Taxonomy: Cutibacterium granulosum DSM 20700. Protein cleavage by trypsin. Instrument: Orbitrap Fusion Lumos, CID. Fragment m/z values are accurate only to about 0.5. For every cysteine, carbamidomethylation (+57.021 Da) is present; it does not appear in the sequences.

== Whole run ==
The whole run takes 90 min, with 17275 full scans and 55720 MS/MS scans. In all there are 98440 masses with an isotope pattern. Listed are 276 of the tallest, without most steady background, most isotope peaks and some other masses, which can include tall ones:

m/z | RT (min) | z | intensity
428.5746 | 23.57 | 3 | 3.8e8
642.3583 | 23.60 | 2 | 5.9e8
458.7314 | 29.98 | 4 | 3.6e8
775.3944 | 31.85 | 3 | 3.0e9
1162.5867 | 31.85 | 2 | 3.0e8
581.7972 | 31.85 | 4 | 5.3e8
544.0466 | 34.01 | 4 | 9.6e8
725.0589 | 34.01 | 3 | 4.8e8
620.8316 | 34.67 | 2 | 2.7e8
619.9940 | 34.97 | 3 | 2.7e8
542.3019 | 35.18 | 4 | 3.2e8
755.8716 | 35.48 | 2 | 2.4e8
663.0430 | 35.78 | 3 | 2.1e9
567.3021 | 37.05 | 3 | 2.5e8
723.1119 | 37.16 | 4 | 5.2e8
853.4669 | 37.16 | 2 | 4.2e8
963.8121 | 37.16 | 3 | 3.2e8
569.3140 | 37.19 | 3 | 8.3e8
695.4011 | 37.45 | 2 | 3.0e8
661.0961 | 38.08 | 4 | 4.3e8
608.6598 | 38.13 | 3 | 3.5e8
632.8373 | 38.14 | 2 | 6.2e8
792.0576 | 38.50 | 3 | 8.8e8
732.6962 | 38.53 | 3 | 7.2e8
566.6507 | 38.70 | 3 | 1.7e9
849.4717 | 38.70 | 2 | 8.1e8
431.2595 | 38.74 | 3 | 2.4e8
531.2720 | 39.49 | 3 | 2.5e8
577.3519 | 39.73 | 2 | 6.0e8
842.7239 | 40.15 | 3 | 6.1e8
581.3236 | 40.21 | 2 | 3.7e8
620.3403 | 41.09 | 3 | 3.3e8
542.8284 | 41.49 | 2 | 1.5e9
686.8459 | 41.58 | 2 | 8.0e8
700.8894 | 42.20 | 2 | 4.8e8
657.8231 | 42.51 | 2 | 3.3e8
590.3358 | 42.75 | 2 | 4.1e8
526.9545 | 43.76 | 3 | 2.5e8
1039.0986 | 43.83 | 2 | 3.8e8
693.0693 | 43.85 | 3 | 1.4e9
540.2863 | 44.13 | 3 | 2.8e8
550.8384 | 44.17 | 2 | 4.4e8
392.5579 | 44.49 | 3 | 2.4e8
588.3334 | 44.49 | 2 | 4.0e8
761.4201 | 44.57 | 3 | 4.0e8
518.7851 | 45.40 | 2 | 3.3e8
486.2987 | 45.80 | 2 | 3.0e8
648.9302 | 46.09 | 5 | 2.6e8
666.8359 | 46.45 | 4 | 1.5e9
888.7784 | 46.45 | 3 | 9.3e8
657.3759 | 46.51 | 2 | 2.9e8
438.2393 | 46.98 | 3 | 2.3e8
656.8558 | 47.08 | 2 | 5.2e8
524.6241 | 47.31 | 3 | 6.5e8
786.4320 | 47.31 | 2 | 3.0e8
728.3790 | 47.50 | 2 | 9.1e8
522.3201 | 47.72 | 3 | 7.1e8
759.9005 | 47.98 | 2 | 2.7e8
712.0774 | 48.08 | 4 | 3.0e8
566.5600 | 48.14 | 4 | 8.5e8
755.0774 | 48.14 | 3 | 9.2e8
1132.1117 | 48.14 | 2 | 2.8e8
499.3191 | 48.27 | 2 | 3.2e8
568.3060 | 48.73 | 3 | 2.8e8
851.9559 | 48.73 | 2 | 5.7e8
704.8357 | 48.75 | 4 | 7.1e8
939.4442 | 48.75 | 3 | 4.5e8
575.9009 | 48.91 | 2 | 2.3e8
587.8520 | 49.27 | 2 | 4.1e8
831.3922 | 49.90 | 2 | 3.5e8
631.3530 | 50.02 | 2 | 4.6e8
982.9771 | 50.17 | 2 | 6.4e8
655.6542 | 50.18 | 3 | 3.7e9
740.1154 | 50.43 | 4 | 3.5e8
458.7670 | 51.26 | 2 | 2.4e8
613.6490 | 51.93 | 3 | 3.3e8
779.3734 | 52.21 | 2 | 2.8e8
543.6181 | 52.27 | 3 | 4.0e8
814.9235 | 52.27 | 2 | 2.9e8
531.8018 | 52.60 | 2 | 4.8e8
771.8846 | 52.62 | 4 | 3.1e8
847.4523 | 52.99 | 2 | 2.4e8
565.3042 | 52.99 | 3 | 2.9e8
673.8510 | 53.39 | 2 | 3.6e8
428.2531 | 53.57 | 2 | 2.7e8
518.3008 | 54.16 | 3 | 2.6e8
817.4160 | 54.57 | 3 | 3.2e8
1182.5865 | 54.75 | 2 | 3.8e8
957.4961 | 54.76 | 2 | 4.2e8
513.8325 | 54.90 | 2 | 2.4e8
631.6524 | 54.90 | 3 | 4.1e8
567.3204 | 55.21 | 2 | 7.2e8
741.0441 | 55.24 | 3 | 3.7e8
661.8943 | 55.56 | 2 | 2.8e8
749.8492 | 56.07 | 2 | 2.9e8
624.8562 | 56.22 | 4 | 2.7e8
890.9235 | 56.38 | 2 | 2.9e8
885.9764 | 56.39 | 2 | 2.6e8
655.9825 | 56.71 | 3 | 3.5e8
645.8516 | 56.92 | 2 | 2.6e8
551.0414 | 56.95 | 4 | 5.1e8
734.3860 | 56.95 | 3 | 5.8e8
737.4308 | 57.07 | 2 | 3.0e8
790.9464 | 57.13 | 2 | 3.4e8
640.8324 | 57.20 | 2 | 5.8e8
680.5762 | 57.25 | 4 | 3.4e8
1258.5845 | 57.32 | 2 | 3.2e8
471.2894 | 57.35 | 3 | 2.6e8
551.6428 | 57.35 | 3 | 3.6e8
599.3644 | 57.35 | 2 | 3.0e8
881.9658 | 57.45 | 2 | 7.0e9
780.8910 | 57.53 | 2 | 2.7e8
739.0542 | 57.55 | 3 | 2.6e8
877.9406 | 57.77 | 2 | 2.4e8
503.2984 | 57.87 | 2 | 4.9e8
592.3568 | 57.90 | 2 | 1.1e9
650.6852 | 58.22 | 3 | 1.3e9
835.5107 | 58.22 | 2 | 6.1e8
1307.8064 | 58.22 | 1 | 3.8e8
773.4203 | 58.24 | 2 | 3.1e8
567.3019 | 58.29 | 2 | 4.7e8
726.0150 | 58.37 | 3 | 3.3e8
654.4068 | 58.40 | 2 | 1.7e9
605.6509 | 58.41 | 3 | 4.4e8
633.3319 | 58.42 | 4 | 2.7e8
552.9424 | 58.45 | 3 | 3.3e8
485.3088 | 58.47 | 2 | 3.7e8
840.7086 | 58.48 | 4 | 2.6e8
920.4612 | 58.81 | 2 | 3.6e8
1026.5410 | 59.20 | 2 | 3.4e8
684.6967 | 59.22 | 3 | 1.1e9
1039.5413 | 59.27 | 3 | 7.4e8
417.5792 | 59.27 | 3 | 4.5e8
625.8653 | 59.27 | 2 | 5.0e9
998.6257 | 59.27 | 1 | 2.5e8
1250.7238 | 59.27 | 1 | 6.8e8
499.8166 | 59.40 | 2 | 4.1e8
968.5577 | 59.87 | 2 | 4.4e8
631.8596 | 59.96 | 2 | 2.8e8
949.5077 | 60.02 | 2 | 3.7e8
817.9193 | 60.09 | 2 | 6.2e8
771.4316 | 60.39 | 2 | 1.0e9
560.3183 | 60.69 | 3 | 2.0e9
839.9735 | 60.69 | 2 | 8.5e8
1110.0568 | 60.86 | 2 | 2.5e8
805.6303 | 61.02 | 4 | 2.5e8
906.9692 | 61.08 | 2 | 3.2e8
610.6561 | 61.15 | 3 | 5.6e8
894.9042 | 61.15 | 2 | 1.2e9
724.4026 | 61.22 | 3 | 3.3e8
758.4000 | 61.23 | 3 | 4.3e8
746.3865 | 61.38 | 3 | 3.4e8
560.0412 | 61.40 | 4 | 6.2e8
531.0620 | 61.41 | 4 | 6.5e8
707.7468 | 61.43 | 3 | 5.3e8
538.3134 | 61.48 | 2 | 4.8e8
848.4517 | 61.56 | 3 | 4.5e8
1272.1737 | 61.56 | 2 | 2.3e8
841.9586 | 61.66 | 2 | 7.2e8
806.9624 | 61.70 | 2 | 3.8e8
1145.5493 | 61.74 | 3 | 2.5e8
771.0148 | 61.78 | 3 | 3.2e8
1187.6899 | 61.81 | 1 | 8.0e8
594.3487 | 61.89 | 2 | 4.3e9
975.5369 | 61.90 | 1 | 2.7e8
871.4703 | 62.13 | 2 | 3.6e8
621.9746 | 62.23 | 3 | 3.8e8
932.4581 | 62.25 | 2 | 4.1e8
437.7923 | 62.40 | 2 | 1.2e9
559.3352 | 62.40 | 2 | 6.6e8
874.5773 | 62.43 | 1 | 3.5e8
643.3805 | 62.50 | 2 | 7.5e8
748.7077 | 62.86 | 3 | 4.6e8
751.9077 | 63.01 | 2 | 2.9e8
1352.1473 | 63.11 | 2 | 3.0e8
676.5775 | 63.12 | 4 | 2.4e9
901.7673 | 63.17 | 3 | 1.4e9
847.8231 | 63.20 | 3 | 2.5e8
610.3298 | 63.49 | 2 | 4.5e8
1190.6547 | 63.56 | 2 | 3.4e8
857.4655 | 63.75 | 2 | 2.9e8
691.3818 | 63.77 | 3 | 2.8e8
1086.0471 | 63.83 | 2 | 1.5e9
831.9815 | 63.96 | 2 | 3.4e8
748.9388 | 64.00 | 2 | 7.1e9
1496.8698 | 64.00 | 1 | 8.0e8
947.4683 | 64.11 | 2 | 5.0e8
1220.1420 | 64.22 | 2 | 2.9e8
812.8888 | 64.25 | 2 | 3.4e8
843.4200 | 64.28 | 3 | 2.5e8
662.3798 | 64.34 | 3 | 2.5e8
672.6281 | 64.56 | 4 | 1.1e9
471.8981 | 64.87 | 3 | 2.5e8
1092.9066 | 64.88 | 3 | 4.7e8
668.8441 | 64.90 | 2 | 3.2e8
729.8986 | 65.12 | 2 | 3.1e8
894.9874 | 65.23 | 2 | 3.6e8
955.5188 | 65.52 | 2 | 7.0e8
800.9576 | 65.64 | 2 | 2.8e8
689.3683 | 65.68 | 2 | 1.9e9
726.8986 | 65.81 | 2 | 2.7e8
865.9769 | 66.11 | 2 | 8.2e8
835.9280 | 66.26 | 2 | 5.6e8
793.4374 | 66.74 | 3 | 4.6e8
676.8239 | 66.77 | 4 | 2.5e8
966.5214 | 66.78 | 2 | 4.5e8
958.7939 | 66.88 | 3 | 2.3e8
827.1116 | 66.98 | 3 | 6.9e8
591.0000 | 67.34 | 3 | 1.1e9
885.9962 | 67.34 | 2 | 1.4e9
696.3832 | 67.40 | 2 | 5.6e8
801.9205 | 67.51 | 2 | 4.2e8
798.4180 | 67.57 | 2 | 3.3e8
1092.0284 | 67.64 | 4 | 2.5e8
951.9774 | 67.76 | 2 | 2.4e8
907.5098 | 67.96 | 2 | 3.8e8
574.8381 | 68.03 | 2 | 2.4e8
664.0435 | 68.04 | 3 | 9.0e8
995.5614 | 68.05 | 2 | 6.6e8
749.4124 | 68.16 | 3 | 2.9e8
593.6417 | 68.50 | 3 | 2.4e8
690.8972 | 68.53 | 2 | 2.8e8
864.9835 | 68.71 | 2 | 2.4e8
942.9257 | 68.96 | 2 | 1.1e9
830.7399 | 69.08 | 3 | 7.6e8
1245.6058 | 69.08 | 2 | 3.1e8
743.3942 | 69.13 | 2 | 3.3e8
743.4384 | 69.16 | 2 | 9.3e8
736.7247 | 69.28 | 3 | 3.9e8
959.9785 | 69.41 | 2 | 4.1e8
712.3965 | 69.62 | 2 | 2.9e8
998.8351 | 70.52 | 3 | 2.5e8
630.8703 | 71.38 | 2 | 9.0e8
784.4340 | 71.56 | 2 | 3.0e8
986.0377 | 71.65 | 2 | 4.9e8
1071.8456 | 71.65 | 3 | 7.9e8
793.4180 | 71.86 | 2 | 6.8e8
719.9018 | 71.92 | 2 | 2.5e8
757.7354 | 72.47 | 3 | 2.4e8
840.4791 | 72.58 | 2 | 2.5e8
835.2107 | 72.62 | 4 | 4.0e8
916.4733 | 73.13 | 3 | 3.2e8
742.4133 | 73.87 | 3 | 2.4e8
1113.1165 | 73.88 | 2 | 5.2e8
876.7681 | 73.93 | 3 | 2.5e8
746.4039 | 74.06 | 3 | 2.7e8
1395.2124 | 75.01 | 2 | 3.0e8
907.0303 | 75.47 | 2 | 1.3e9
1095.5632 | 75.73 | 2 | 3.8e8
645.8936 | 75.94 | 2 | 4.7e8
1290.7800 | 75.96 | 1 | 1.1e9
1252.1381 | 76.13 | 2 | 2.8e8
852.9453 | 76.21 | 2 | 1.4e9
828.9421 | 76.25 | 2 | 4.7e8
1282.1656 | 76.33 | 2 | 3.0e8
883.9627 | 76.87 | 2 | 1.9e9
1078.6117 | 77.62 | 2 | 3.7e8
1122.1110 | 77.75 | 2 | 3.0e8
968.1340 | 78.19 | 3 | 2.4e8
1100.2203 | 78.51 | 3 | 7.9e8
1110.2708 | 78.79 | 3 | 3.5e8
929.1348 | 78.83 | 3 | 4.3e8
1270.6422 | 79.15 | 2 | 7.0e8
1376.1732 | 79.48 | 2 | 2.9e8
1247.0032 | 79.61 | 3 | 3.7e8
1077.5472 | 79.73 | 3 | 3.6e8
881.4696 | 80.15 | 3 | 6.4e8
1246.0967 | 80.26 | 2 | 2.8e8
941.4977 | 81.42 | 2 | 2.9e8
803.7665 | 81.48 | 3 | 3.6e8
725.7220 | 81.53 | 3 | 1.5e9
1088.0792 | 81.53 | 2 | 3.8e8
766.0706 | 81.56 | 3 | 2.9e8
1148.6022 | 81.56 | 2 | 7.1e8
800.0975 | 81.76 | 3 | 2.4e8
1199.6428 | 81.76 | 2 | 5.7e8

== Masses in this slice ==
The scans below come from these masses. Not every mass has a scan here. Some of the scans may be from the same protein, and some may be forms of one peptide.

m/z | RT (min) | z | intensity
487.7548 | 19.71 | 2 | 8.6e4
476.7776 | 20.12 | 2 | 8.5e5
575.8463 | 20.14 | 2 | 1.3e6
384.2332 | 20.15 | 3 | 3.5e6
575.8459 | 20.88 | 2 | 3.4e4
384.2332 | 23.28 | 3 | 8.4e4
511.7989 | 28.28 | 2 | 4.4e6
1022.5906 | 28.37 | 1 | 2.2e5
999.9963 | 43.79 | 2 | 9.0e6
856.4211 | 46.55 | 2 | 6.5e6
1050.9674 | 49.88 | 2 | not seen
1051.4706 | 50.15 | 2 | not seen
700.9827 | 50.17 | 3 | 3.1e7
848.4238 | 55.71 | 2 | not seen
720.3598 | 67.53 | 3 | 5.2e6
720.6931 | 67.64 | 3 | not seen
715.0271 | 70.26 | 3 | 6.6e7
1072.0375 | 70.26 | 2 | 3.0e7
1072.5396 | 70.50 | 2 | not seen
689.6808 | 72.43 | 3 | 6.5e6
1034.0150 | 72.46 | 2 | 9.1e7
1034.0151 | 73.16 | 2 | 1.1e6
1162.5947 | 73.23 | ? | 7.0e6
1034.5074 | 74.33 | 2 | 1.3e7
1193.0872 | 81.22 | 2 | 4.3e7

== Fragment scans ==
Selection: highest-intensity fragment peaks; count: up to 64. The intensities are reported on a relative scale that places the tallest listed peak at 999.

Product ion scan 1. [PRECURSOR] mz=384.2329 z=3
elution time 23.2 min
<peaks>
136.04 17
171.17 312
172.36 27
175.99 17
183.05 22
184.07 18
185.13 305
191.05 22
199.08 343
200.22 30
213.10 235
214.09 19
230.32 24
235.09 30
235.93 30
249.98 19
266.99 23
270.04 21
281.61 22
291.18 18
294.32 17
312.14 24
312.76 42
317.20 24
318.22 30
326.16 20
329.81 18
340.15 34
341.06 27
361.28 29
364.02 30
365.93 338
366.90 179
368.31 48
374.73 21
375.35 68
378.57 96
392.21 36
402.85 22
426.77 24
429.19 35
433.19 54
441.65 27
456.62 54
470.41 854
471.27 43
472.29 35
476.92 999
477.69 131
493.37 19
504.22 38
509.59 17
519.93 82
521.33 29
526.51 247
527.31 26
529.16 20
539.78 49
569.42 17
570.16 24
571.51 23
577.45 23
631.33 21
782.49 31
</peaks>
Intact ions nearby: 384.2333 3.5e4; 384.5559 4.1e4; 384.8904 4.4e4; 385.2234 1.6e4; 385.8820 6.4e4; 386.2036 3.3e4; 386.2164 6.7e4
Labelled peaks:
m/z 171.17: a2
m/z 185.13: b4^2
m/z 199.08: b2
m/z 270.04: b3
m/z 378.57: parent-18^3
m/z 433.19: y4
m/z 476.92: y9^2
m/z 526.51: y10^2
m/z 631.33: b6
m/z 782.49: y7
Best hit: VVAVYVSTGKK, 99%
Source protein: Vitamin B12-dependent ribonucleotide reductase (H641_01046, U1FF72)

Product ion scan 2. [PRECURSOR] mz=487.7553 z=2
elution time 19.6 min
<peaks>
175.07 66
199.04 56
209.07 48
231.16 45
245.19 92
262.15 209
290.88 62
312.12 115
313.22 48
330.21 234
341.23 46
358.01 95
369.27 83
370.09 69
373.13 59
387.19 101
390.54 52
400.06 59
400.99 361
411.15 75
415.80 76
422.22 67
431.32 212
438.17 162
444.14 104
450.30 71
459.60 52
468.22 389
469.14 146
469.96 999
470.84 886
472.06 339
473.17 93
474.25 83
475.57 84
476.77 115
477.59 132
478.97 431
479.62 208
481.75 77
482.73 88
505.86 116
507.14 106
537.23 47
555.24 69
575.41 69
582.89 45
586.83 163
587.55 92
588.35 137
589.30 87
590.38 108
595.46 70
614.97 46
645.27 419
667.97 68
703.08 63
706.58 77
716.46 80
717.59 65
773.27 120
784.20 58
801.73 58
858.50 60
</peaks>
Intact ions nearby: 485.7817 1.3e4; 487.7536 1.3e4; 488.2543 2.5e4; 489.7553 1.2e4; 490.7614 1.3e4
Labelled peaks:
m/z 175.07: y1
m/z 231.16: a4
m/z 262.15: y2
m/z 312.12: b5-18
m/z 330.21: b5
m/z 387.19: b6
m/z 468.22: b7-18
m/z 469.14: b7-18 isotope
m/z 478.97: parent-18^2
m/z 588.35: y5
m/z 645.27: y6
m/z 716.46: y7
Best hit: GGSGAGVNISR, 98%
Source protein: Vitamin B12-dependent ribonucleotide reductase (H641_01046, U1FF72)

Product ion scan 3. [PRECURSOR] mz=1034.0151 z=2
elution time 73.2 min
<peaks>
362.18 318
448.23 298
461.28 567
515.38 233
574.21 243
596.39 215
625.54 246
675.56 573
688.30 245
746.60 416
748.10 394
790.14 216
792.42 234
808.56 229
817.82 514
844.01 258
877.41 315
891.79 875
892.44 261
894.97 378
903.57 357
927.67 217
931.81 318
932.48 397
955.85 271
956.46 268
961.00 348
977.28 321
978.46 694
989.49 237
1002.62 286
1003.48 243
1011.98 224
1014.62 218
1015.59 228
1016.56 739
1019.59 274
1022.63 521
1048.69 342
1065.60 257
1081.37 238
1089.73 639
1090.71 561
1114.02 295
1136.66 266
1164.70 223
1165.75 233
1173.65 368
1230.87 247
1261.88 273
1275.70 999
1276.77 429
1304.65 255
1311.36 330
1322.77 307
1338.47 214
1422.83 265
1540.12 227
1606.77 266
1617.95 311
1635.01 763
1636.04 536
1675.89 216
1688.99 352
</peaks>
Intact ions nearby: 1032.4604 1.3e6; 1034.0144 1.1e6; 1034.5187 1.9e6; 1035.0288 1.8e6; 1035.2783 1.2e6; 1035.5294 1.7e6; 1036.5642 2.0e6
Labelled peaks:
m/z 362.18: y3
m/z 461.28: y4
m/z 675.56: y6
m/z 746.60: y7
m/z 792.42: b7
m/z 817.82: y8 or y15^2
m/z 891.79: y16^2
m/z 931.81: y9
m/z 956.46: y17^2
m/z 978.46: b8
m/z 1002.62: y10
m/z 1065.60: b9
m/z 1089.73: y11
m/z 1090.71: y11 isotope
m/z 1136.66: b10
m/z 1275.70: y12
m/z 1276.77: y12 isotope
m/z 1304.65: b12-17
m/z 1422.83: y13
m/z 1606.77: b15
m/z 1635.01: y15
m/z 1636.04: y15 isotope
Best hit: GVEFPDFWSANAATIVTNK, 99%
Source protein: Vitamin B12-dependent ribonucleotide reductase (H641_01046, U1FF72)

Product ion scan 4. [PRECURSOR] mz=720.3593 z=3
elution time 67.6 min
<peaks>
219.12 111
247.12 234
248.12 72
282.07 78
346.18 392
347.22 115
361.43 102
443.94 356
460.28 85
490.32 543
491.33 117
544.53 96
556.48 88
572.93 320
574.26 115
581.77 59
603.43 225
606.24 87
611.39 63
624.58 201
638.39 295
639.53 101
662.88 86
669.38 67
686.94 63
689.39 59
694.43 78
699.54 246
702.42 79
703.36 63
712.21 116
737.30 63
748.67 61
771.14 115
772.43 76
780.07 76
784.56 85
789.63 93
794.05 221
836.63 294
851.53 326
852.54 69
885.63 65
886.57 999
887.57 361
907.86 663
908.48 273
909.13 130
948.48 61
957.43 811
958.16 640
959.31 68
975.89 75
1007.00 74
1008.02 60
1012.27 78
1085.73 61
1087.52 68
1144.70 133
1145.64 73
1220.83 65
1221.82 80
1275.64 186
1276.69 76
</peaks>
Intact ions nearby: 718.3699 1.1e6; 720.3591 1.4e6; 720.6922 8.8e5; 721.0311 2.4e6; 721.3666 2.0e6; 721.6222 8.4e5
Labelled peaks:
m/z 219.12: a2
m/z 247.12: b2
m/z 346.18: b3
m/z 490.32: y4
m/z 491.33: y4 isotope
m/z 574.26: b5
m/z 638.39: y16^3
m/z 669.38: b6-18
m/z 784.56: y13-18^2 or b7-18
m/z 907.86: y15^2
m/z 957.43: y16^2
Best hit: M(ox)VVLDIDHPDIEEFIETK, 85%
Source protein: Vitamin B12-dependent ribonucleotide reductase (H641_01046, U1FF72)

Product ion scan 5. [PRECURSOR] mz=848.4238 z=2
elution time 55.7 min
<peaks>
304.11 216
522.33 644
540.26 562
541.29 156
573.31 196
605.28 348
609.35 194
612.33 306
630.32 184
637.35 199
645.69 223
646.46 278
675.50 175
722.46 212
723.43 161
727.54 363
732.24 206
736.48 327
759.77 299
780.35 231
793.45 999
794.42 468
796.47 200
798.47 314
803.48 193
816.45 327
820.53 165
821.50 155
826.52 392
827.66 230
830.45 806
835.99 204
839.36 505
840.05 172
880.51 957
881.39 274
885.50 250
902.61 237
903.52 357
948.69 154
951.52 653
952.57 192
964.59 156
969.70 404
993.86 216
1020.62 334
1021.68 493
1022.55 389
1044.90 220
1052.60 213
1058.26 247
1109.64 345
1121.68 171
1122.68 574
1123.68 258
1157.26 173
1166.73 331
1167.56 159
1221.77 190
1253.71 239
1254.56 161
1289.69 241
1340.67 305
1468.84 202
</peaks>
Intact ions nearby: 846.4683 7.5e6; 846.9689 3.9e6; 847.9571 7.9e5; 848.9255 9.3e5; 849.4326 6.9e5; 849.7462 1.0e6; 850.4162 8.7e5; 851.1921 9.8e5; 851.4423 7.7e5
Labelled peaks:
m/z 522.33: y4-18
m/z 540.26: y4
m/z 541.29: y4 isotope
m/z 727.54: y15^2
m/z 736.48: y6
m/z 793.45: y7
m/z 794.42: y7 isotope
m/z 798.47: b9-18
m/z 816.45: b9
m/z 839.36: parent-18^2
m/z 880.51: y8
m/z 881.39: y8 isotope
m/z 885.50: b10-18
m/z 903.52: b10
m/z 951.52: y9
m/z 952.57: y9 isotope
m/z 1052.60: y10
m/z 1109.64: y11
m/z 1166.73: y12
m/z 1167.56: y12 isotope
m/z 1253.71: y13
m/z 1254.56: y13 isotope
m/z 1340.67: y14
Best hit: ELLSSGGTASGPVSFMR, 99%
Source protein: Vitamin B12-dependent ribonucleotide reductase (H641_01046, U1FF72)

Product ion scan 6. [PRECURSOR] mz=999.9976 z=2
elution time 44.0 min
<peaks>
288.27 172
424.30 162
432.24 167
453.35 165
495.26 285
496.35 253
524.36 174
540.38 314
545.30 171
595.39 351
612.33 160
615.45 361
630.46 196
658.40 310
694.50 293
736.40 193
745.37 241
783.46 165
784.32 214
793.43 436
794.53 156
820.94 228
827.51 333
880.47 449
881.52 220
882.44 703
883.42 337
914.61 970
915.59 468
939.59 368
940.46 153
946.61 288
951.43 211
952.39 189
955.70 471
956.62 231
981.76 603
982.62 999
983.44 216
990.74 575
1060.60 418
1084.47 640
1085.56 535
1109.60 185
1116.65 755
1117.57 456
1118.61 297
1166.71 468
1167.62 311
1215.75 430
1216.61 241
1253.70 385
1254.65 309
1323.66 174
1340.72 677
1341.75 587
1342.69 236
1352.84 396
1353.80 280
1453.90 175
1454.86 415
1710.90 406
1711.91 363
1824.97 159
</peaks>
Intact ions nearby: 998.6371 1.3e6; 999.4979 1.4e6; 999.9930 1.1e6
Labelled peaks:
m/z 288.27: y2-18
m/z 432.24: b4
m/z 453.35: y3
m/z 524.36: b11^2
m/z 540.38: y4
m/z 545.30: b5
m/z 630.46: a6
m/z 658.40: b6
m/z 736.40: y6
m/z 745.37: b7
m/z 784.32: y16^2
m/z 793.43: y7
m/z 794.53: y7 isotope
m/z 880.47: y8
m/z 881.52: y8 isotope
m/z 946.61: b10
m/z 951.43: y9
m/z 990.74: parent-18^2
m/z 1109.60: y11
m/z 1166.71: y12
m/z 1167.62: y12 isotope
m/z 1253.70: y13
m/z 1254.65: y13 isotope
m/z 1323.66: y14-17
m/z 1340.72: y14
m/z 1341.75: y14 isotope
m/z 1453.90: y15
Best hit: SSKELLSSGGTASGPVSFMR isolated at M+1, 90%
Source protein: Vitamin B12-dependent ribonucleotide reductase (H641_01046, U1FF72)

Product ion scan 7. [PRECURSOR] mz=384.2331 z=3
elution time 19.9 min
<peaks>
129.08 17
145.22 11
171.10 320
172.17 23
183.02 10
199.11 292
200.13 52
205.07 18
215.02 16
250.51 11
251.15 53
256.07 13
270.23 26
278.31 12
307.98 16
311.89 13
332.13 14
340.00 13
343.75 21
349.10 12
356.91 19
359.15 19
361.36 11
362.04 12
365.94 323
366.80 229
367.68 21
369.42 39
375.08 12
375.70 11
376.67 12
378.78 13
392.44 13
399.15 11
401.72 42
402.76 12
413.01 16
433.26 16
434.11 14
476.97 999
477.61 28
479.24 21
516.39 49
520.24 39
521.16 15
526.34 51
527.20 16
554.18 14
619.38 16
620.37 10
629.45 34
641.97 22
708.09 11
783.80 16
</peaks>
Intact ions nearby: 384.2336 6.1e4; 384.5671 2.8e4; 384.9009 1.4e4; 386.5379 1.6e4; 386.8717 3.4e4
Same precursor as scan 1, but 3 min earlier. Recurring here: that scan's b2, b3, y9^2 and y10^2.
Labelled peaks:
m/z 171.10: a2
m/z 199.11: b2
m/z 270.23: b3
m/z 369.42: b4
m/z 476.97: y9^2
m/z 520.24: y5
m/z 521.16: y5 isotope
m/z 526.34: y10^2
Best hit: VVAVYVSTGKK, 99%
Source protein: Vitamin B12-dependent ribonucleotide reductase (H641_01046, U1FF72)

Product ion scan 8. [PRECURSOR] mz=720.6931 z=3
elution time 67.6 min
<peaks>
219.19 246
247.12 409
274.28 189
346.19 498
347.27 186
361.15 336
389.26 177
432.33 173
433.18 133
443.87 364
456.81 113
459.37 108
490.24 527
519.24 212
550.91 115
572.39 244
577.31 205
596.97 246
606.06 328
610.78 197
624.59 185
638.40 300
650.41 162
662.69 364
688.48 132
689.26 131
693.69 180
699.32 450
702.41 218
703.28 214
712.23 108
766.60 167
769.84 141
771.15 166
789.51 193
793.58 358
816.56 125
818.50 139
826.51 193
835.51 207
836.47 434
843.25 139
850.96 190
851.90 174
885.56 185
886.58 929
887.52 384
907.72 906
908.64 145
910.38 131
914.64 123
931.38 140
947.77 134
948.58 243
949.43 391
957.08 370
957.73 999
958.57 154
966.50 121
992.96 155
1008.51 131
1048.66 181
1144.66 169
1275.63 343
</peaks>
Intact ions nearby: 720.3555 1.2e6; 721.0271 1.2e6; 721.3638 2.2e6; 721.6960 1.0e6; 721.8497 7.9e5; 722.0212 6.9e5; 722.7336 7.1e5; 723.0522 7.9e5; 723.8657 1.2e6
Labelled peaks:
m/z 219.19: a2
m/z 247.12: b2
m/z 346.19: b3
m/z 459.37: b4
m/z 490.24: y4
m/z 519.24: b9^2
m/z 610.78: y10^2
m/z 638.40: y16^3
m/z 688.48: b12-18^2
m/z 766.60: y6
m/z 793.58: y13^2
m/z 826.51: b14-18^2
m/z 835.51: b14^2
m/z 850.96: y14^2
m/z 907.72: y15^2
m/z 957.08: y16^2
m/z 1008.51: y8
Best hit: M(ox)VVLDIDHPDIEEFIETK isolated at M+1, 99%
Source protein: Vitamin B12-dependent ribonucleotide reductase (H641_01046, U1FF72)

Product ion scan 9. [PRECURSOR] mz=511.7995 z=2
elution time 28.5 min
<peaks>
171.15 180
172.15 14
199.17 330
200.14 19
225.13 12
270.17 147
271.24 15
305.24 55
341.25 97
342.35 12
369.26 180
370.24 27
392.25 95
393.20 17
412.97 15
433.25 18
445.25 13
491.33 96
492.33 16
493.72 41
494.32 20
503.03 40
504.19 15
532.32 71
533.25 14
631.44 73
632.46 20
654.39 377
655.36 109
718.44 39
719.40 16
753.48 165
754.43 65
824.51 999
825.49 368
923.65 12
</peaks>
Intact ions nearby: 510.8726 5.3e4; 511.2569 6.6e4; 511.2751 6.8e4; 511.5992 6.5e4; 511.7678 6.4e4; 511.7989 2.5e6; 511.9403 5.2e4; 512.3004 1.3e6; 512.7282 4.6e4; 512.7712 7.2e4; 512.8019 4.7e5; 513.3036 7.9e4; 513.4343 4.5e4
Relative to scan 1, the neutral mass is about 128.09 Da lighter. Recurring here: that scan's b2, b3 and b6. Shifted by that mass: scan 1's y4 to 305.24 (y3 here), y7 to 654.39 (y6 here).
Labelled peaks:
m/z 171.15: a2
m/z 199.17: b2
m/z 270.17: b3
m/z 305.24: y3
m/z 341.25: a4
m/z 369.26: b4
m/z 370.24: b4 isotope
m/z 392.25: y4
m/z 393.20: y4 isotope
m/z 491.33: y5
m/z 492.33: y5 isotope
m/z 503.03: parent-18^2
m/z 532.32: b5
m/z 533.25: b5 isotope
m/z 631.44: b6
m/z 632.46: b6 isotope
m/z 654.39: y6
m/z 655.36: y6 isotope
m/z 718.44: b7
m/z 719.40: b7 isotope
m/z 753.48: y7
m/z 754.43: y7 isotope
m/z 824.51: y8
m/z 825.49: y8 isotope
Best hit: VVAVYVSTGK, 99%
Source protein: Vitamin B12-dependent ribonucleotide reductase (H641_01046, U1FF72)

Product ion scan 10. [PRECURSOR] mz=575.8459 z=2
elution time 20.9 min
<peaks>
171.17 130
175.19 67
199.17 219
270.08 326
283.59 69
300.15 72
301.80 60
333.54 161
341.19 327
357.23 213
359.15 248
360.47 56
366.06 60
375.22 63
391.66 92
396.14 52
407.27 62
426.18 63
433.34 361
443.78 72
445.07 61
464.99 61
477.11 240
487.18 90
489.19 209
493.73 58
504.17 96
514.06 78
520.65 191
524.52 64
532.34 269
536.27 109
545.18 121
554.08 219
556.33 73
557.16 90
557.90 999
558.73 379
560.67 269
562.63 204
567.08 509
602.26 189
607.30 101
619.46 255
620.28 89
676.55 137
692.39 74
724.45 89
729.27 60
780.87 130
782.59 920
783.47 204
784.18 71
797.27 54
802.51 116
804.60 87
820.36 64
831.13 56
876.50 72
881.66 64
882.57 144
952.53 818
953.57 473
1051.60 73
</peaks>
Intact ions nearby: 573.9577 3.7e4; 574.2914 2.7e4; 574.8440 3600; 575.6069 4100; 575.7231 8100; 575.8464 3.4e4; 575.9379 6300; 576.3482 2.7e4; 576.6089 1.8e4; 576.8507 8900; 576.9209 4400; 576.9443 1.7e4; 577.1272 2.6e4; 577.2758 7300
The same neutral mass as scan 7, in a different charge state. Shared peaks include scan 7's b2, b3 and y9^2.
Labelled peaks:
m/z 171.17: a2
m/z 199.17: b2
m/z 270.08: b3
m/z 391.66: y7^2
m/z 433.34: y4
m/z 477.11: y9^2
m/z 532.34: b5
m/z 567.08: parent-18^2
m/z 619.46: y6
m/z 620.28: y6 isotope
m/z 782.59: y7
m/z 783.47: y7 isotope
m/z 876.50: b9
m/z 881.66: y8
m/z 952.53: y9
m/z 953.57: y9 isotope
m/z 1051.60: y10
Best hit: VVAVYVSTGKK, 99%
Source protein: Vitamin B12-dependent ribonucleotide reductase (H641_01046, U1FF72)

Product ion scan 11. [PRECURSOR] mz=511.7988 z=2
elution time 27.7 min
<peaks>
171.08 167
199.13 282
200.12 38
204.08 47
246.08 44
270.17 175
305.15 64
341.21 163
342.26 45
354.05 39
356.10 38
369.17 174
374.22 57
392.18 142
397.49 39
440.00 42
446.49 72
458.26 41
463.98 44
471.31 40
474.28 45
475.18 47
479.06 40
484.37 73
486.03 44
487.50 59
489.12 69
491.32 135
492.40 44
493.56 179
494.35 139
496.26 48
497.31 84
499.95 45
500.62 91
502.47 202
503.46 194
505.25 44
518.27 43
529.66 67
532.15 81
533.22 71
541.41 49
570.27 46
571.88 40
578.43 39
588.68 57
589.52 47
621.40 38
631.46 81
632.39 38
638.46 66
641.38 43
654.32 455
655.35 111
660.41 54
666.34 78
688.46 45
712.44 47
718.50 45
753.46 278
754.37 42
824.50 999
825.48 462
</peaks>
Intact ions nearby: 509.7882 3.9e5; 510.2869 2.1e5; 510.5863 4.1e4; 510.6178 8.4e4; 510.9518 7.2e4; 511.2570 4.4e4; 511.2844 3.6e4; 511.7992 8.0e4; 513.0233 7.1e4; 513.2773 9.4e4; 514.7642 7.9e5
Same precursor as scan 9. Recurring here: scan 9's b6, b7, y3, y4, y5, y6, y7 and y8.
Labelled peaks:
m/z 171.08: a2
m/z 199.13: b2
m/z 204.08: y2
m/z 270.17: b3
m/z 305.15: y3
m/z 341.21: a4
m/z 369.17: b4
m/z 374.22: y4-18
m/z 392.18: y4
m/z 474.28: y5-17
m/z 491.32: y5
m/z 492.40: y5 isotope
m/z 631.46: b6
m/z 632.39: b6 isotope
m/z 654.32: y6
m/z 655.35: y6 isotope
m/z 718.50: b7
m/z 753.46: y7
m/z 754.37: y7 isotope
m/z 824.50: y8
m/z 825.48: y8 isotope
Best hit: VVAVYVSTGK, 99%
Source protein: Vitamin B12-dependent ribonucleotide reductase (H641_01046, U1FF72)

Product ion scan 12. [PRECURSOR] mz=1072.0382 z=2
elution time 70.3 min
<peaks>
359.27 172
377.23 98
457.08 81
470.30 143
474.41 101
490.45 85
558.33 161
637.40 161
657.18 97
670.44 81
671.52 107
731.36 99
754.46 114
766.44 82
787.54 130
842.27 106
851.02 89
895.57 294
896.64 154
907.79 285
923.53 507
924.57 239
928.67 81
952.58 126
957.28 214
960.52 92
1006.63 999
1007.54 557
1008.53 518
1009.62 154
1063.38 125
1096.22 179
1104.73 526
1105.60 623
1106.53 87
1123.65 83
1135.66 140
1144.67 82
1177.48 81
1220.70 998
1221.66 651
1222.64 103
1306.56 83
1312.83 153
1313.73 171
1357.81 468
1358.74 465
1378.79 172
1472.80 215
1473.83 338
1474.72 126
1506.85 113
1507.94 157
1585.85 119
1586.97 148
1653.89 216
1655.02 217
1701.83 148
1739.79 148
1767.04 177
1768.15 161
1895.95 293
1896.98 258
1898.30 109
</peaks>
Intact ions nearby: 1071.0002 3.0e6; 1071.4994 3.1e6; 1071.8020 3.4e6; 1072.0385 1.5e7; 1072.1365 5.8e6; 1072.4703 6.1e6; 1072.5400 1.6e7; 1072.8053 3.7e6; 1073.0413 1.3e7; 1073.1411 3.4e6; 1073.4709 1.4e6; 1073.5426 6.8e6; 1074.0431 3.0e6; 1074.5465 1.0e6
Relative to scan 4, the neutral mass is about 15.99 Da lighter. Recurring here: that scan's y4, y15^2 and y16^2. Moved by the same mass: that scan's b5 to 558.33.
Labelled peaks:
m/z 359.27: y3-18
m/z 377.23: y3
m/z 490.45: y4
m/z 558.33: b5
m/z 637.40: y5
m/z 670.44: y11-18^2
m/z 671.52: b6
m/z 766.44: y6
m/z 851.02: y14^2
m/z 895.57: y7
m/z 896.64: y7 isotope
m/z 907.79: y15^2
m/z 923.53: b8
m/z 924.57: b8 isotope
m/z 957.28: y16^2
m/z 1006.63: y17^2
m/z 1063.38: parent-18^2
m/z 1123.65: y9
m/z 1135.66: b10
m/z 1220.70: y10
m/z 1221.66: y10 isotope
m/z 1357.81: y11
m/z 1358.74: y11 isotope
m/z 1472.80: y12
m/z 1506.85: b13
m/z 1585.85: y13
m/z 1653.89: b14
m/z 1655.02: b14 isotope
m/z 1767.04: b15
m/z 1768.15: b15 isotope
m/z 1895.95: b16
m/z 1896.98: b16 isotope
Best hit: MVVLDIDHPDIEEFIETK, 99%
Source protein: Vitamin B12-dependent ribonucleotide reductase (H641_01046, U1FF72)

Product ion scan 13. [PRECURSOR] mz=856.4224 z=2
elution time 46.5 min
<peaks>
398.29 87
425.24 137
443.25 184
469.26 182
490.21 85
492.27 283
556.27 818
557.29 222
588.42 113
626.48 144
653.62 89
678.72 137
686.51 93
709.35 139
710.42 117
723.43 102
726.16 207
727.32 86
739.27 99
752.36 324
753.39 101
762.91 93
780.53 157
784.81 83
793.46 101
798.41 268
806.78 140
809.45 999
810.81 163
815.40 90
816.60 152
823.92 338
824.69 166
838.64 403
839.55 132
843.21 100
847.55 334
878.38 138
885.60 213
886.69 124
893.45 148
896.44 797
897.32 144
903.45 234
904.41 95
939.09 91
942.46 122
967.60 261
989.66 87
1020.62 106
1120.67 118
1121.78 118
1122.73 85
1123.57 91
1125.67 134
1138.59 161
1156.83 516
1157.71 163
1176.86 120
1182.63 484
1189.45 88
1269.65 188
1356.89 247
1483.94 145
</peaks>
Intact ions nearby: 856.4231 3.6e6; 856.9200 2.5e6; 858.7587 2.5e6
Against scan 5, the neutral mass is about 16.00 Da heavier. The peaks in common include that scan's b10. Moved by the same mass: that scan's y4 to 556.27, y6 to 752.36, y7 to 809.45, y8 to 896.44, y9 to 967.60.
Labelled peaks:
m/z 425.24: b4-18
m/z 443.25: b4
m/z 469.26: y3
m/z 556.27: y4
m/z 557.29: y4 isotope
m/z 626.48: y13-18^2 or b7-18
m/z 752.36: y6
m/z 753.39: y6 isotope
m/z 798.41: b9-18
m/z 809.45: y7
m/z 847.55: parent-18^2
m/z 896.44: y8
m/z 897.32: y8 isotope
m/z 903.45: b10
m/z 904.41: b10 isotope
m/z 942.46: b11-18
m/z 967.60: y9
m/z 1125.67: y11
m/z 1138.59: b13-18
m/z 1156.83: b13
m/z 1157.71: b13 isotope
m/z 1182.63: y12
m/z 1269.65: y13
Best hit: ELLSSGGTASGPVSFM(ox)R, 99%
Source protein: Vitamin B12-dependent ribonucleotide reductase (H641_01046, U1FF72)

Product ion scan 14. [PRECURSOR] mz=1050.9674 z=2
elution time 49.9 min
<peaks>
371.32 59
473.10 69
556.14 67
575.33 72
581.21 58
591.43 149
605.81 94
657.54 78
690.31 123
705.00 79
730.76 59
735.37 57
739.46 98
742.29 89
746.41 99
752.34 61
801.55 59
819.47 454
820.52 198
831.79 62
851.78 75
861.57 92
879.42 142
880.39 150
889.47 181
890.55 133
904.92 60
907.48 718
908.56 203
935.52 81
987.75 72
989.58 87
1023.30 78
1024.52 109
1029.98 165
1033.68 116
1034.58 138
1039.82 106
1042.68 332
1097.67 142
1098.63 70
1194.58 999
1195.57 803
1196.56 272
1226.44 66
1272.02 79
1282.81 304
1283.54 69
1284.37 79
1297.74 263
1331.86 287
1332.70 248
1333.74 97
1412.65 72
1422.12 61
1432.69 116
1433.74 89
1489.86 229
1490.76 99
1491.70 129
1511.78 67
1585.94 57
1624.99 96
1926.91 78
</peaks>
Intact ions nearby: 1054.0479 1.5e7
Labelled peaks:
m/z 591.43: y4
m/z 657.54: y10-18^2
m/z 690.31: y5
m/z 742.29: a7
m/z 752.34: b7-18
m/z 819.47: y6
m/z 820.52: y6 isotope
m/z 879.42: a8
m/z 889.47: b8-18
m/z 890.55: b8-18 isotope
m/z 907.48: b8
m/z 908.56: b8 isotope
m/z 1097.67: y8
m/z 1098.63: y8 isotope
m/z 1194.58: y9
m/z 1195.57: y9 isotope
m/z 1282.81: b11
m/z 1331.86: y10
m/z 1332.70: y10 isotope
m/z 1432.69: y11
m/z 1433.74: y11 isotope
m/z 1489.86: y12
m/z 1490.76: y12 isotope
m/z 1926.91: b16
Best hit: FFSTEGTHPYDEVTWER, 99%
Source protein: Vitamin B12-dependent ribonucleotide reductase (H641_01046, U1FF72)

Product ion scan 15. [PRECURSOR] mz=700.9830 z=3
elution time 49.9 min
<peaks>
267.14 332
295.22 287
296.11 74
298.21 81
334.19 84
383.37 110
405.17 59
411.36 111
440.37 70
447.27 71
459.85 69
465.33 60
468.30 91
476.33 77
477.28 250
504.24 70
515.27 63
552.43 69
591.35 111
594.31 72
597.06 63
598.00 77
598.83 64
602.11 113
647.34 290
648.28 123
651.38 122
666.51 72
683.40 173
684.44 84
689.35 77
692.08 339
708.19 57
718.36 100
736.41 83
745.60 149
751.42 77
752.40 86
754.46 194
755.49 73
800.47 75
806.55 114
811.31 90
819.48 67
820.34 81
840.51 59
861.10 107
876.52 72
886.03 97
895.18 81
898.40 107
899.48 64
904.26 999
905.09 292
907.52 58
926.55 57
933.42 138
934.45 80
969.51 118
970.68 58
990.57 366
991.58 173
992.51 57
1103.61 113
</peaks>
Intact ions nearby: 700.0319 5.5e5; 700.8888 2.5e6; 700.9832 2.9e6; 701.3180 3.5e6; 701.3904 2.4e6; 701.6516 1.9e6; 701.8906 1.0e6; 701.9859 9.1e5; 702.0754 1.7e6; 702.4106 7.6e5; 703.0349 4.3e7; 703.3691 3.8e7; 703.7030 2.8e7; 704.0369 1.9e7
Same neutral mass as scan 14, in a different charge state and at about the same time. Recurring here: scan 14's b8, y4 and y6.
Labelled peaks:
m/z 267.14: a2
m/z 295.22: b2
m/z 465.33: b4-18
m/z 591.35: y4
m/z 594.31: b5-18
m/z 598.00: y9^2
m/z 666.51: y10^2
m/z 736.41: y12-18^2
m/z 745.60: y12^2
m/z 752.40: b7-18
m/z 806.55: b14^2
m/z 819.48: y6
m/z 904.26: y15^2
m/z 907.52: b8
Best hit: FFSTEGTHPYDEVTWER, 99%
Source protein: Vitamin B12-dependent ribonucleotide reductase (H641_01046, U1FF72)

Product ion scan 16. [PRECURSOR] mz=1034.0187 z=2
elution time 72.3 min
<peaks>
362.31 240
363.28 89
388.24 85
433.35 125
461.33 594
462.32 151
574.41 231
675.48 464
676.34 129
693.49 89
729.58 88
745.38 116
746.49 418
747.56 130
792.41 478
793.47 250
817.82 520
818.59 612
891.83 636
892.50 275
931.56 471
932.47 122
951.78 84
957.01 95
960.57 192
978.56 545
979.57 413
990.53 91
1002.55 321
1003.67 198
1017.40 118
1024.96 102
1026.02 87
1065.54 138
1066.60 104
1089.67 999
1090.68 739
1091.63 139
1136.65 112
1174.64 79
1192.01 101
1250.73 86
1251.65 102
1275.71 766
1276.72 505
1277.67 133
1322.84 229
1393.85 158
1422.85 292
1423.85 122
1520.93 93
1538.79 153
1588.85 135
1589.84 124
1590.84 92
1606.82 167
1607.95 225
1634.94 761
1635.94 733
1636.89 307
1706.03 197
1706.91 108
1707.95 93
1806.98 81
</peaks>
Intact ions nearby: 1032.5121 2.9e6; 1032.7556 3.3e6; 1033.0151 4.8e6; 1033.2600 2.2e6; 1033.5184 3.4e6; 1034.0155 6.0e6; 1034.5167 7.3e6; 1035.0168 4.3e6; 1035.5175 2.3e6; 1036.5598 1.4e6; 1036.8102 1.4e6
The same precursor as scan 3. The peaks in common include scan 3's y7, y9, y10, y11, y12, y13, y15 and y16^2.
Labelled peaks:
m/z 362.31: y3
m/z 433.35: b4
m/z 461.33: y4
m/z 462.32: y4 isotope
m/z 574.41: y5
m/z 675.48: y6
m/z 676.34: y6 isotope
m/z 729.58: y7-17
m/z 746.49: y7
m/z 747.56: y7 isotope
m/z 792.41: b7
m/z 793.47: b7 isotope
m/z 817.82: y15^2
m/z 891.83: y16^2
m/z 931.56: y9
m/z 932.47: y9 isotope
m/z 960.57: b8-18
m/z 978.56: b8
m/z 979.57: b8 isotope
m/z 1002.55: y10
m/z 1003.67: y10 isotope
m/z 1024.96: parent-18^2
m/z 1065.54: b9
m/z 1066.60: b9 isotope
m/z 1089.67: y11
m/z 1090.68: y11 isotope
m/z 1136.65: b10
m/z 1250.73: b11
m/z 1275.71: y12
m/z 1276.72: y12 isotope
m/z 1422.85: y13
m/z 1423.85: y13 isotope
m/z 1588.85: b15-18
m/z 1589.84: b15-18 isotope
m/z 1606.82: b15
m/z 1634.94: y15
m/z 1635.94: y15 isotope
m/z 1706.03: b16
m/z 1706.91: b16 isotope
m/z 1806.98: b17
Best hit: GVEFPDFWSANAATIVTNK, 99%
Source protein: Vitamin B12-dependent ribonucleotide reductase (H641_01046, U1FF72)

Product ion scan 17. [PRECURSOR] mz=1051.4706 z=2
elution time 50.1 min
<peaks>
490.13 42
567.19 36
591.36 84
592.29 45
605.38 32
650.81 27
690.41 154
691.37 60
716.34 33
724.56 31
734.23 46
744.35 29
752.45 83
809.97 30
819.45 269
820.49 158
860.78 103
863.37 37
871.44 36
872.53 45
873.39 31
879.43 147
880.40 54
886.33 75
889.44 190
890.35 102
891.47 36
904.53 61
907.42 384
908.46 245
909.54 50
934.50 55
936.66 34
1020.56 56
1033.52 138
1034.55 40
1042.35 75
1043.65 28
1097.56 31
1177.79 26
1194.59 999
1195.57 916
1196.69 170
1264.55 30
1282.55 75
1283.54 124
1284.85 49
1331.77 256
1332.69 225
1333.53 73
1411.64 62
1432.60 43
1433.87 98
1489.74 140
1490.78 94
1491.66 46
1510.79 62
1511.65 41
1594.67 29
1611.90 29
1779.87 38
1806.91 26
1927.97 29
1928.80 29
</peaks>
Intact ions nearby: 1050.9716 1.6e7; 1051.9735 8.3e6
Labelled peaks:
m/z 591.36: y4
m/z 690.41: y5
m/z 691.37: y5 isotope
m/z 752.45: b7-18
m/z 809.97: y13^2
m/z 819.45: y6
m/z 820.49: y6 isotope
m/z 860.78: y14^2
m/z 879.43: a8
m/z 889.44: b8-18
m/z 890.35: b8-18 isotope
m/z 907.42: b8
m/z 908.46: b8 isotope
m/z 934.50: y7
m/z 1097.56: y8
m/z 1194.59: y9
m/z 1195.57: y9 isotope
m/z 1264.55: b11-18
m/z 1282.55: b11
m/z 1331.77: y10
m/z 1332.69: y10 isotope
m/z 1411.64: b12
m/z 1432.60: y11
m/z 1489.74: y12
m/z 1490.78: y12 isotope
m/z 1510.79: b13
m/z 1511.65: b13 isotope
m/z 1594.67: b14-17
m/z 1779.87: b15-18
m/z 1806.91: y15
Best hit: FFSTEGTHPYDEVTWER isolated at M+1, 99%
Source protein: Vitamin B12-dependent ribonucleotide reductase (H641_01046, U1FF72)

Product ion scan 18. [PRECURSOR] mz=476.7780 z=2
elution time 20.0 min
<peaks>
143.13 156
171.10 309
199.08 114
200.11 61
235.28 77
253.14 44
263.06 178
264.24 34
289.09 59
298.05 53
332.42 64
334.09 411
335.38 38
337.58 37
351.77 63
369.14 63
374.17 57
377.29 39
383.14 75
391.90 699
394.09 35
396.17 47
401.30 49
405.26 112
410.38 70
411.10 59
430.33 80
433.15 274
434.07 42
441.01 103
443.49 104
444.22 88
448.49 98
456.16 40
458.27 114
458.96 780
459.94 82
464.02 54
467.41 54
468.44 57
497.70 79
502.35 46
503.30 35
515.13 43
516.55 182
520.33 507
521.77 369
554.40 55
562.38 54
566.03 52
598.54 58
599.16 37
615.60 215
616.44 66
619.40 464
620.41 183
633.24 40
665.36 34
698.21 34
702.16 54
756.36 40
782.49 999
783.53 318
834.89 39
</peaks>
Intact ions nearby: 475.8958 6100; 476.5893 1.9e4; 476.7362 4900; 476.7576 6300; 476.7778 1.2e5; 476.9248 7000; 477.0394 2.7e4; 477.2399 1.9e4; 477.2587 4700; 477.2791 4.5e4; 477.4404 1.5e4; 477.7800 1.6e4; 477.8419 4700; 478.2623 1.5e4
Compared with scan 10, the neutral mass is about 198.14 Da lighter. Shared peaks include scan 10's y6, y7 and y7^2. Shifted by that mass: scan 10's b5 to 334.09 (b3 here).
Labelled peaks:
m/z 143.13: a2
m/z 171.10: b2
m/z 332.42: y3
m/z 334.09: b3
m/z 391.90: y7^2
m/z 405.26: a4
m/z 433.15: b4 or y4
m/z 520.33: y5
m/z 619.40: y6
m/z 620.41: y6 isotope
m/z 782.49: y7
m/z 783.53: y7 isotope
Best hit: AVYVSTGKK, 99%
Source protein: Vitamin B12-dependent ribonucleotide reductase (H641_01046, U1FF72)

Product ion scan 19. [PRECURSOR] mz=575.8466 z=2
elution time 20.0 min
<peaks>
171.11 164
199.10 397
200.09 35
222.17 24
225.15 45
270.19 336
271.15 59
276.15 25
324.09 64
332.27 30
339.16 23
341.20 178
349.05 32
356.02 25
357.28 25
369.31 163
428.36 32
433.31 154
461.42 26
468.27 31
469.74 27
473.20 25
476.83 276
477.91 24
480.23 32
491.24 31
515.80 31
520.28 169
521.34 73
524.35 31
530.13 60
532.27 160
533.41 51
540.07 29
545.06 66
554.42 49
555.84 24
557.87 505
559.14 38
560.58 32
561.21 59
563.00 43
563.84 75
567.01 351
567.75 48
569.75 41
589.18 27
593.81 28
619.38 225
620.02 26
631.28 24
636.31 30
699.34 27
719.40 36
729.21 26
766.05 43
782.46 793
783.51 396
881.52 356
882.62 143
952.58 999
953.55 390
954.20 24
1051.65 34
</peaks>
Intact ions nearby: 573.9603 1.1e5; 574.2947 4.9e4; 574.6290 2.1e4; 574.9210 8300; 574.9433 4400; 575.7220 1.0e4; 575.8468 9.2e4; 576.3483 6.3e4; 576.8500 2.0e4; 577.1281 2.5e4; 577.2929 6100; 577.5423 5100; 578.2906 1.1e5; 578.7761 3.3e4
The same neutral mass as scan 7, at another charge and at about the same time. Shared peaks include scan 7's b2, b3, b4, y5 and y9^2.
Labelled peaks:
m/z 171.11: a2
m/z 199.10: b2
m/z 270.19: b3
m/z 332.27: y3
m/z 341.20: a4
m/z 369.31: b4
m/z 433.31: y4
m/z 476.83: y9^2
m/z 520.28: y5
m/z 521.34: y5 isotope
m/z 532.27: b5
m/z 533.41: b5 isotope
m/z 567.01: parent-18^2
m/z 619.38: y6
m/z 782.46: y7
m/z 783.51: y7 isotope
m/z 881.52: y8
m/z 882.62: y8 isotope
m/z 952.58: y9
m/z 953.55: y9 isotope
m/z 1051.65: y10
Best hit: VVAVYVSTGKK, 99%
Source protein: Vitamin B12-dependent ribonucleotide reductase (H641_01046, U1FF72)

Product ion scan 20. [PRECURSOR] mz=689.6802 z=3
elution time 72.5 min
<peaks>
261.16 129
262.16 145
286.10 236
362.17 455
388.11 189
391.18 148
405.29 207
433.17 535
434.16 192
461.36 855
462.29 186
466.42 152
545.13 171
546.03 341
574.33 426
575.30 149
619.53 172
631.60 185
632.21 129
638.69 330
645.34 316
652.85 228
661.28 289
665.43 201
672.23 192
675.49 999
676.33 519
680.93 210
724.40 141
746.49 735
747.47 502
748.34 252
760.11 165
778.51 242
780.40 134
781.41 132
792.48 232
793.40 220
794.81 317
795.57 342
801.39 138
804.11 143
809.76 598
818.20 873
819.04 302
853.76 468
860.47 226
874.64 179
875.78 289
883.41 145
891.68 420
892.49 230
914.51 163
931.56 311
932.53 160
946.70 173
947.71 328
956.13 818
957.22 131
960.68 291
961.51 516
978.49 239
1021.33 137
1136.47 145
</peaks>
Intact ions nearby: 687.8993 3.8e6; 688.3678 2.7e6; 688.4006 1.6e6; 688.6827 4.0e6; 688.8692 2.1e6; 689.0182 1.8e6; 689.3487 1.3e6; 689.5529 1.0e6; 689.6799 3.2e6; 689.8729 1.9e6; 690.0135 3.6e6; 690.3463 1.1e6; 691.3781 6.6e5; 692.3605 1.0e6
The same neutral mass as scan 3, at another charge. Shared peaks include that scan's b10, y3, y4, y6, y7, y9, y16^2 and y17^2.
Labelled peaks:
m/z 261.16: y2
m/z 286.10: b3
m/z 362.17: y3
m/z 405.29: a4
m/z 433.17: b4
m/z 434.16: b4 isotope
m/z 461.36: y4
m/z 462.29: y4 isotope
m/z 466.42: y9^2
m/z 574.33: y5
m/z 575.30: y5 isotope
m/z 638.69: y12^2
m/z 645.34: b6
m/z 661.28: b12^2
m/z 675.49: y6
m/z 676.33: y6 isotope
m/z 746.49: y7
m/z 792.48: b7
m/z 804.11: b15^2
m/z 818.20: y15^2
m/z 853.76: b16^2
m/z 891.68: y16^2
m/z 914.51: y9-17
m/z 931.56: y9
m/z 932.53: y9 isotope
m/z 956.13: y17^2
m/z 978.49: b8
m/z 1136.47: b10
Best hit: GVEFPDFWSANAATIVTNK, 99%
Source protein: Vitamin B12-dependent ribonucleotide reductase (H641_01046, U1FF72)

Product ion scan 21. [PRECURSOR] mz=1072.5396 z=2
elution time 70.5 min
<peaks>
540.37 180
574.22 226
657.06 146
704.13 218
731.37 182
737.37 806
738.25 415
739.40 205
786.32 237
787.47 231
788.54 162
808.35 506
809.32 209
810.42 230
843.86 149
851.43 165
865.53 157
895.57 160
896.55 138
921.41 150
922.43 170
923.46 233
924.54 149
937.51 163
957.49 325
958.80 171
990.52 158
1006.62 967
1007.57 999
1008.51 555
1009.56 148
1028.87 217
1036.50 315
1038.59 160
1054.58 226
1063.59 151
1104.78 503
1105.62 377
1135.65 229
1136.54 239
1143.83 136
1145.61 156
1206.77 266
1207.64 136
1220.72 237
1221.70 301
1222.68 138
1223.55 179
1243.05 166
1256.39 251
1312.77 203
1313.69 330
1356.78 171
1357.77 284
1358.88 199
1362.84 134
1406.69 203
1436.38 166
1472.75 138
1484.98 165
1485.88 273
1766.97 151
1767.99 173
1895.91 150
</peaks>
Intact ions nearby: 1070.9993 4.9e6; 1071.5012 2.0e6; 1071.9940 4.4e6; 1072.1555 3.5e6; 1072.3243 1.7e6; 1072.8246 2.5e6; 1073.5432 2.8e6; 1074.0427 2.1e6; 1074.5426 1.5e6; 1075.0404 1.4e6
Labelled peaks:
m/z 540.37: b5-18
m/z 786.32: b7
m/z 895.57: y7
m/z 923.46: b8
m/z 924.54: b8 isotope
m/z 990.52: y8-18
m/z 1006.62: y17^2
m/z 1135.65: b10
m/z 1220.72: y10
m/z 1357.77: y11
m/z 1358.88: y11 isotope
m/z 1472.75: y12
m/z 1766.97: b15
m/z 1767.99: b15 isotope
m/z 1895.91: b16
Best hit: MVVLDIDHPDIEEFIETK isolated at M+1, 85%
Source protein: Vitamin B12-dependent ribonucleotide reductase (H641_01046, U1FF72)

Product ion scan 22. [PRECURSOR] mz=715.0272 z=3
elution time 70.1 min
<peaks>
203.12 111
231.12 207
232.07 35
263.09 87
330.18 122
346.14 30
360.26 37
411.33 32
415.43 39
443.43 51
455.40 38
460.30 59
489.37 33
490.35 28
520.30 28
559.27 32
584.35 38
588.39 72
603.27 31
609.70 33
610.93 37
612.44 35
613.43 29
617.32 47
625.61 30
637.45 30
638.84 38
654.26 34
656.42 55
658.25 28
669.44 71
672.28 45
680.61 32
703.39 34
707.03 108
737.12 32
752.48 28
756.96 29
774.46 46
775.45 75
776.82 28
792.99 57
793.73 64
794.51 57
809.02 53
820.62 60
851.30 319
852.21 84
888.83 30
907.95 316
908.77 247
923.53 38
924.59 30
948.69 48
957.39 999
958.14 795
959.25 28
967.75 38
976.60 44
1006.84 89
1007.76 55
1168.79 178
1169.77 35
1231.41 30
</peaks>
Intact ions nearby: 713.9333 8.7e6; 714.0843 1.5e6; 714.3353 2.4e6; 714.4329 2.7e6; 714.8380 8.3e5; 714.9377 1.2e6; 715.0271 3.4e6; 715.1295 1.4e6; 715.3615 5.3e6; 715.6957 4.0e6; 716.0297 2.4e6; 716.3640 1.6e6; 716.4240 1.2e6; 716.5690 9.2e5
The same neutral mass as scan 12, in a different charge state and at about the same time. The peaks in common include that scan's b8, y5, y14^2, y16^2 and y17^2.
Labelled peaks:
m/z 203.12: a2
m/z 231.12: b2
m/z 330.18: b3
m/z 443.43: b4
m/z 610.93: y10^2
m/z 637.45: y5
m/z 851.30: y14^2
m/z 923.53: b8
m/z 957.39: y16^2
m/z 1006.84: y17^2
Best hit: MVVLDIDHPDIEEFIETK, 99%
Source protein: Vitamin B12-dependent ribonucleotide reductase (H641_01046, U1FF72)

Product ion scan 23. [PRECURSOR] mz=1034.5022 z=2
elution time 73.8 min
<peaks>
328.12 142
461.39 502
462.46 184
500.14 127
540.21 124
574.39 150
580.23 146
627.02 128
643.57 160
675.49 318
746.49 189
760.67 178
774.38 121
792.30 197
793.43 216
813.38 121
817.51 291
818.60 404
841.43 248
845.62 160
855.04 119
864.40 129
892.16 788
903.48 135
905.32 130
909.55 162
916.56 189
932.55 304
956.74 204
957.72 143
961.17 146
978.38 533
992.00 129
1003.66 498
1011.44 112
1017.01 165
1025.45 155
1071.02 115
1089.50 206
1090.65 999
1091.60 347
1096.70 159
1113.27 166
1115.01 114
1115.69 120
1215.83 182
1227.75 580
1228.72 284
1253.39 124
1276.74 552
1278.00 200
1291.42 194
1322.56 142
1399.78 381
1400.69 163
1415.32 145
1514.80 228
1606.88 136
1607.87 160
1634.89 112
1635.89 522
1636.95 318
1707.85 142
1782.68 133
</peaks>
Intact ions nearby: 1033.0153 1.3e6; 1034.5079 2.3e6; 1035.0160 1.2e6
Relative to scan 16, the neutral mass is about 0.97 Da heavier. The peaks in common include that scan's b7, b8, y4, y5, y6, y7 and y16^2.
Labelled peaks:
m/z 461.39: y4
m/z 462.46: y4 isotope
m/z 574.39: y5
m/z 675.49: y6
m/z 746.49: y7
m/z 774.38: b7-18
m/z 792.30: b7
m/z 817.51: y8
m/z 818.60: y15^2
m/z 892.16: y16^2
m/z 932.55: y9
m/z 956.74: y17^2
m/z 978.38: b8
m/z 1003.66: y10
m/z 1025.45: parent-18^2
m/z 1090.65: y11
m/z 1091.60: y11 isotope
m/z 1276.74: y12
m/z 1322.56: b12
m/z 1607.87: b15
m/z 1635.89: y15
m/z 1636.95: y15 isotope
Best hit: GVEFPDFWSAN(deam)AATIVTNK, 98%
Source protein: Vitamin B12-dependent ribonucleotide reductase (H641_01046, U1FF72)

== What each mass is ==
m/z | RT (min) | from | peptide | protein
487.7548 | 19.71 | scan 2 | GGSGAGVNISR | Vitamin B12-dependent ribonucleotide reductase (U1FF72)
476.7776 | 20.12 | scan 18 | AVYVSTGKK | Vitamin B12-dependent ribonucleotide reductase (U1FF72)
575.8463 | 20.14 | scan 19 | VVAVYVSTGKK | Vitamin B12-dependent ribonucleotide reductase (U1FF72)
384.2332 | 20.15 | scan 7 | VVAVYVSTGKK | Vitamin B12-dependent ribonucleotide reductase (U1FF72)
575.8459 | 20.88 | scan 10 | VVAVYVSTGKK | Vitamin B12-dependent ribonucleotide reductase (U1FF72)
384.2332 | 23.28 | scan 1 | VVAVYVSTGKK | Vitamin B12-dependent ribonucleotide reductase (U1FF72)
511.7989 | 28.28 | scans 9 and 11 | VVAVYVSTGK | Vitamin B12-dependent ribonucleotide reductase (U1FF72)
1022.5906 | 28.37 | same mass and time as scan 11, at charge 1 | VVAVYVSTGK | Vitamin B12-dependent ribonucleotide reductase (U1FF72)
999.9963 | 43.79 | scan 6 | SSKELLSSGGTASGPVSFMR isolated at M+1 | Vitamin B12-dependent ribonucleotide reductase (U1FF72)
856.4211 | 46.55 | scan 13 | ELLSSGGTASGPVSFM(ox)R | Vitamin B12-dependent ribonucleotide reductase (U1FF72)
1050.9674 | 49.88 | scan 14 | FFSTEGTHPYDEVTWER | Vitamin B12-dependent ribonucleotide reductase (U1FF72)
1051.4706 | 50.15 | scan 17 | FFSTEGTHPYDEVTWER isolated at M+1 | Vitamin B12-dependent ribonucleotide reductase (U1FF72)
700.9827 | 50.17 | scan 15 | FFSTEGTHPYDEVTWER | Vitamin B12-dependent ribonucleotide reductase (U1FF72)
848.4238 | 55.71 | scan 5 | ELLSSGGTASGPVSFMR | Vitamin B12-dependent ribonucleotide reductase (U1FF72)
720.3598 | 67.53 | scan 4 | M(ox)VVLDIDHPDIEEFIETK | Vitamin B12-dependent ribonucleotide reductase (U1FF72)
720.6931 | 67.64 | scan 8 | M(ox)VVLDIDHPDIEEFIETK isolated at M+1 | Vitamin B12-dependent ribonucleotide reductase (U1FF72)
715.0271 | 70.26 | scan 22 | MVVLDIDHPDIEEFIETK | Vitamin B12-dependent ribonucleotide reductase (U1FF72)
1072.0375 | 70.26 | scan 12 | MVVLDIDHPDIEEFIETK | Vitamin B12-dependent ribonucleotide reductase (U1FF72)
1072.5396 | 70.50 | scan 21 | MVVLDIDHPDIEEFIETK isolated at M+1 | Vitamin B12-dependent ribonucleotide reductase (U1FF72)
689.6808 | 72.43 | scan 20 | GVEFPDFWSANAATIVTNK | Vitamin B12-dependent ribonucleotide reductase (U1FF72)
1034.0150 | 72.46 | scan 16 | GVEFPDFWSANAATIVTNK | Vitamin B12-dependent ribonucleotide reductase (U1FF72)
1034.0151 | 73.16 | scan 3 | GVEFPDFWSANAATIVTNK | Vitamin B12-dependent ribonucleotide reductase (U1FF72)
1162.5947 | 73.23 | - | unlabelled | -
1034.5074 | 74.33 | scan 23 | GVEFPDFWSAN(deam)AATIVTNK | Vitamin B12-dependent ribonucleotide reductase (U1FF72)
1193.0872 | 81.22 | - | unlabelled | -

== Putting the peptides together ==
- Scans 1, 2, 3, 4, 5, 6, 7, 8, 9, 10, 11, 12, 13, 14, 15, 16, 17, 18, 19, 20, 21, 22 and 23: 9 peptides of Vitamin B12-dependent ribonucleotide reductase (H641_01046, U1FF72). These scans cover residues 23-39, 58-76, 98-108, 180-190, 193-212 and 233-250 of its 950 residues.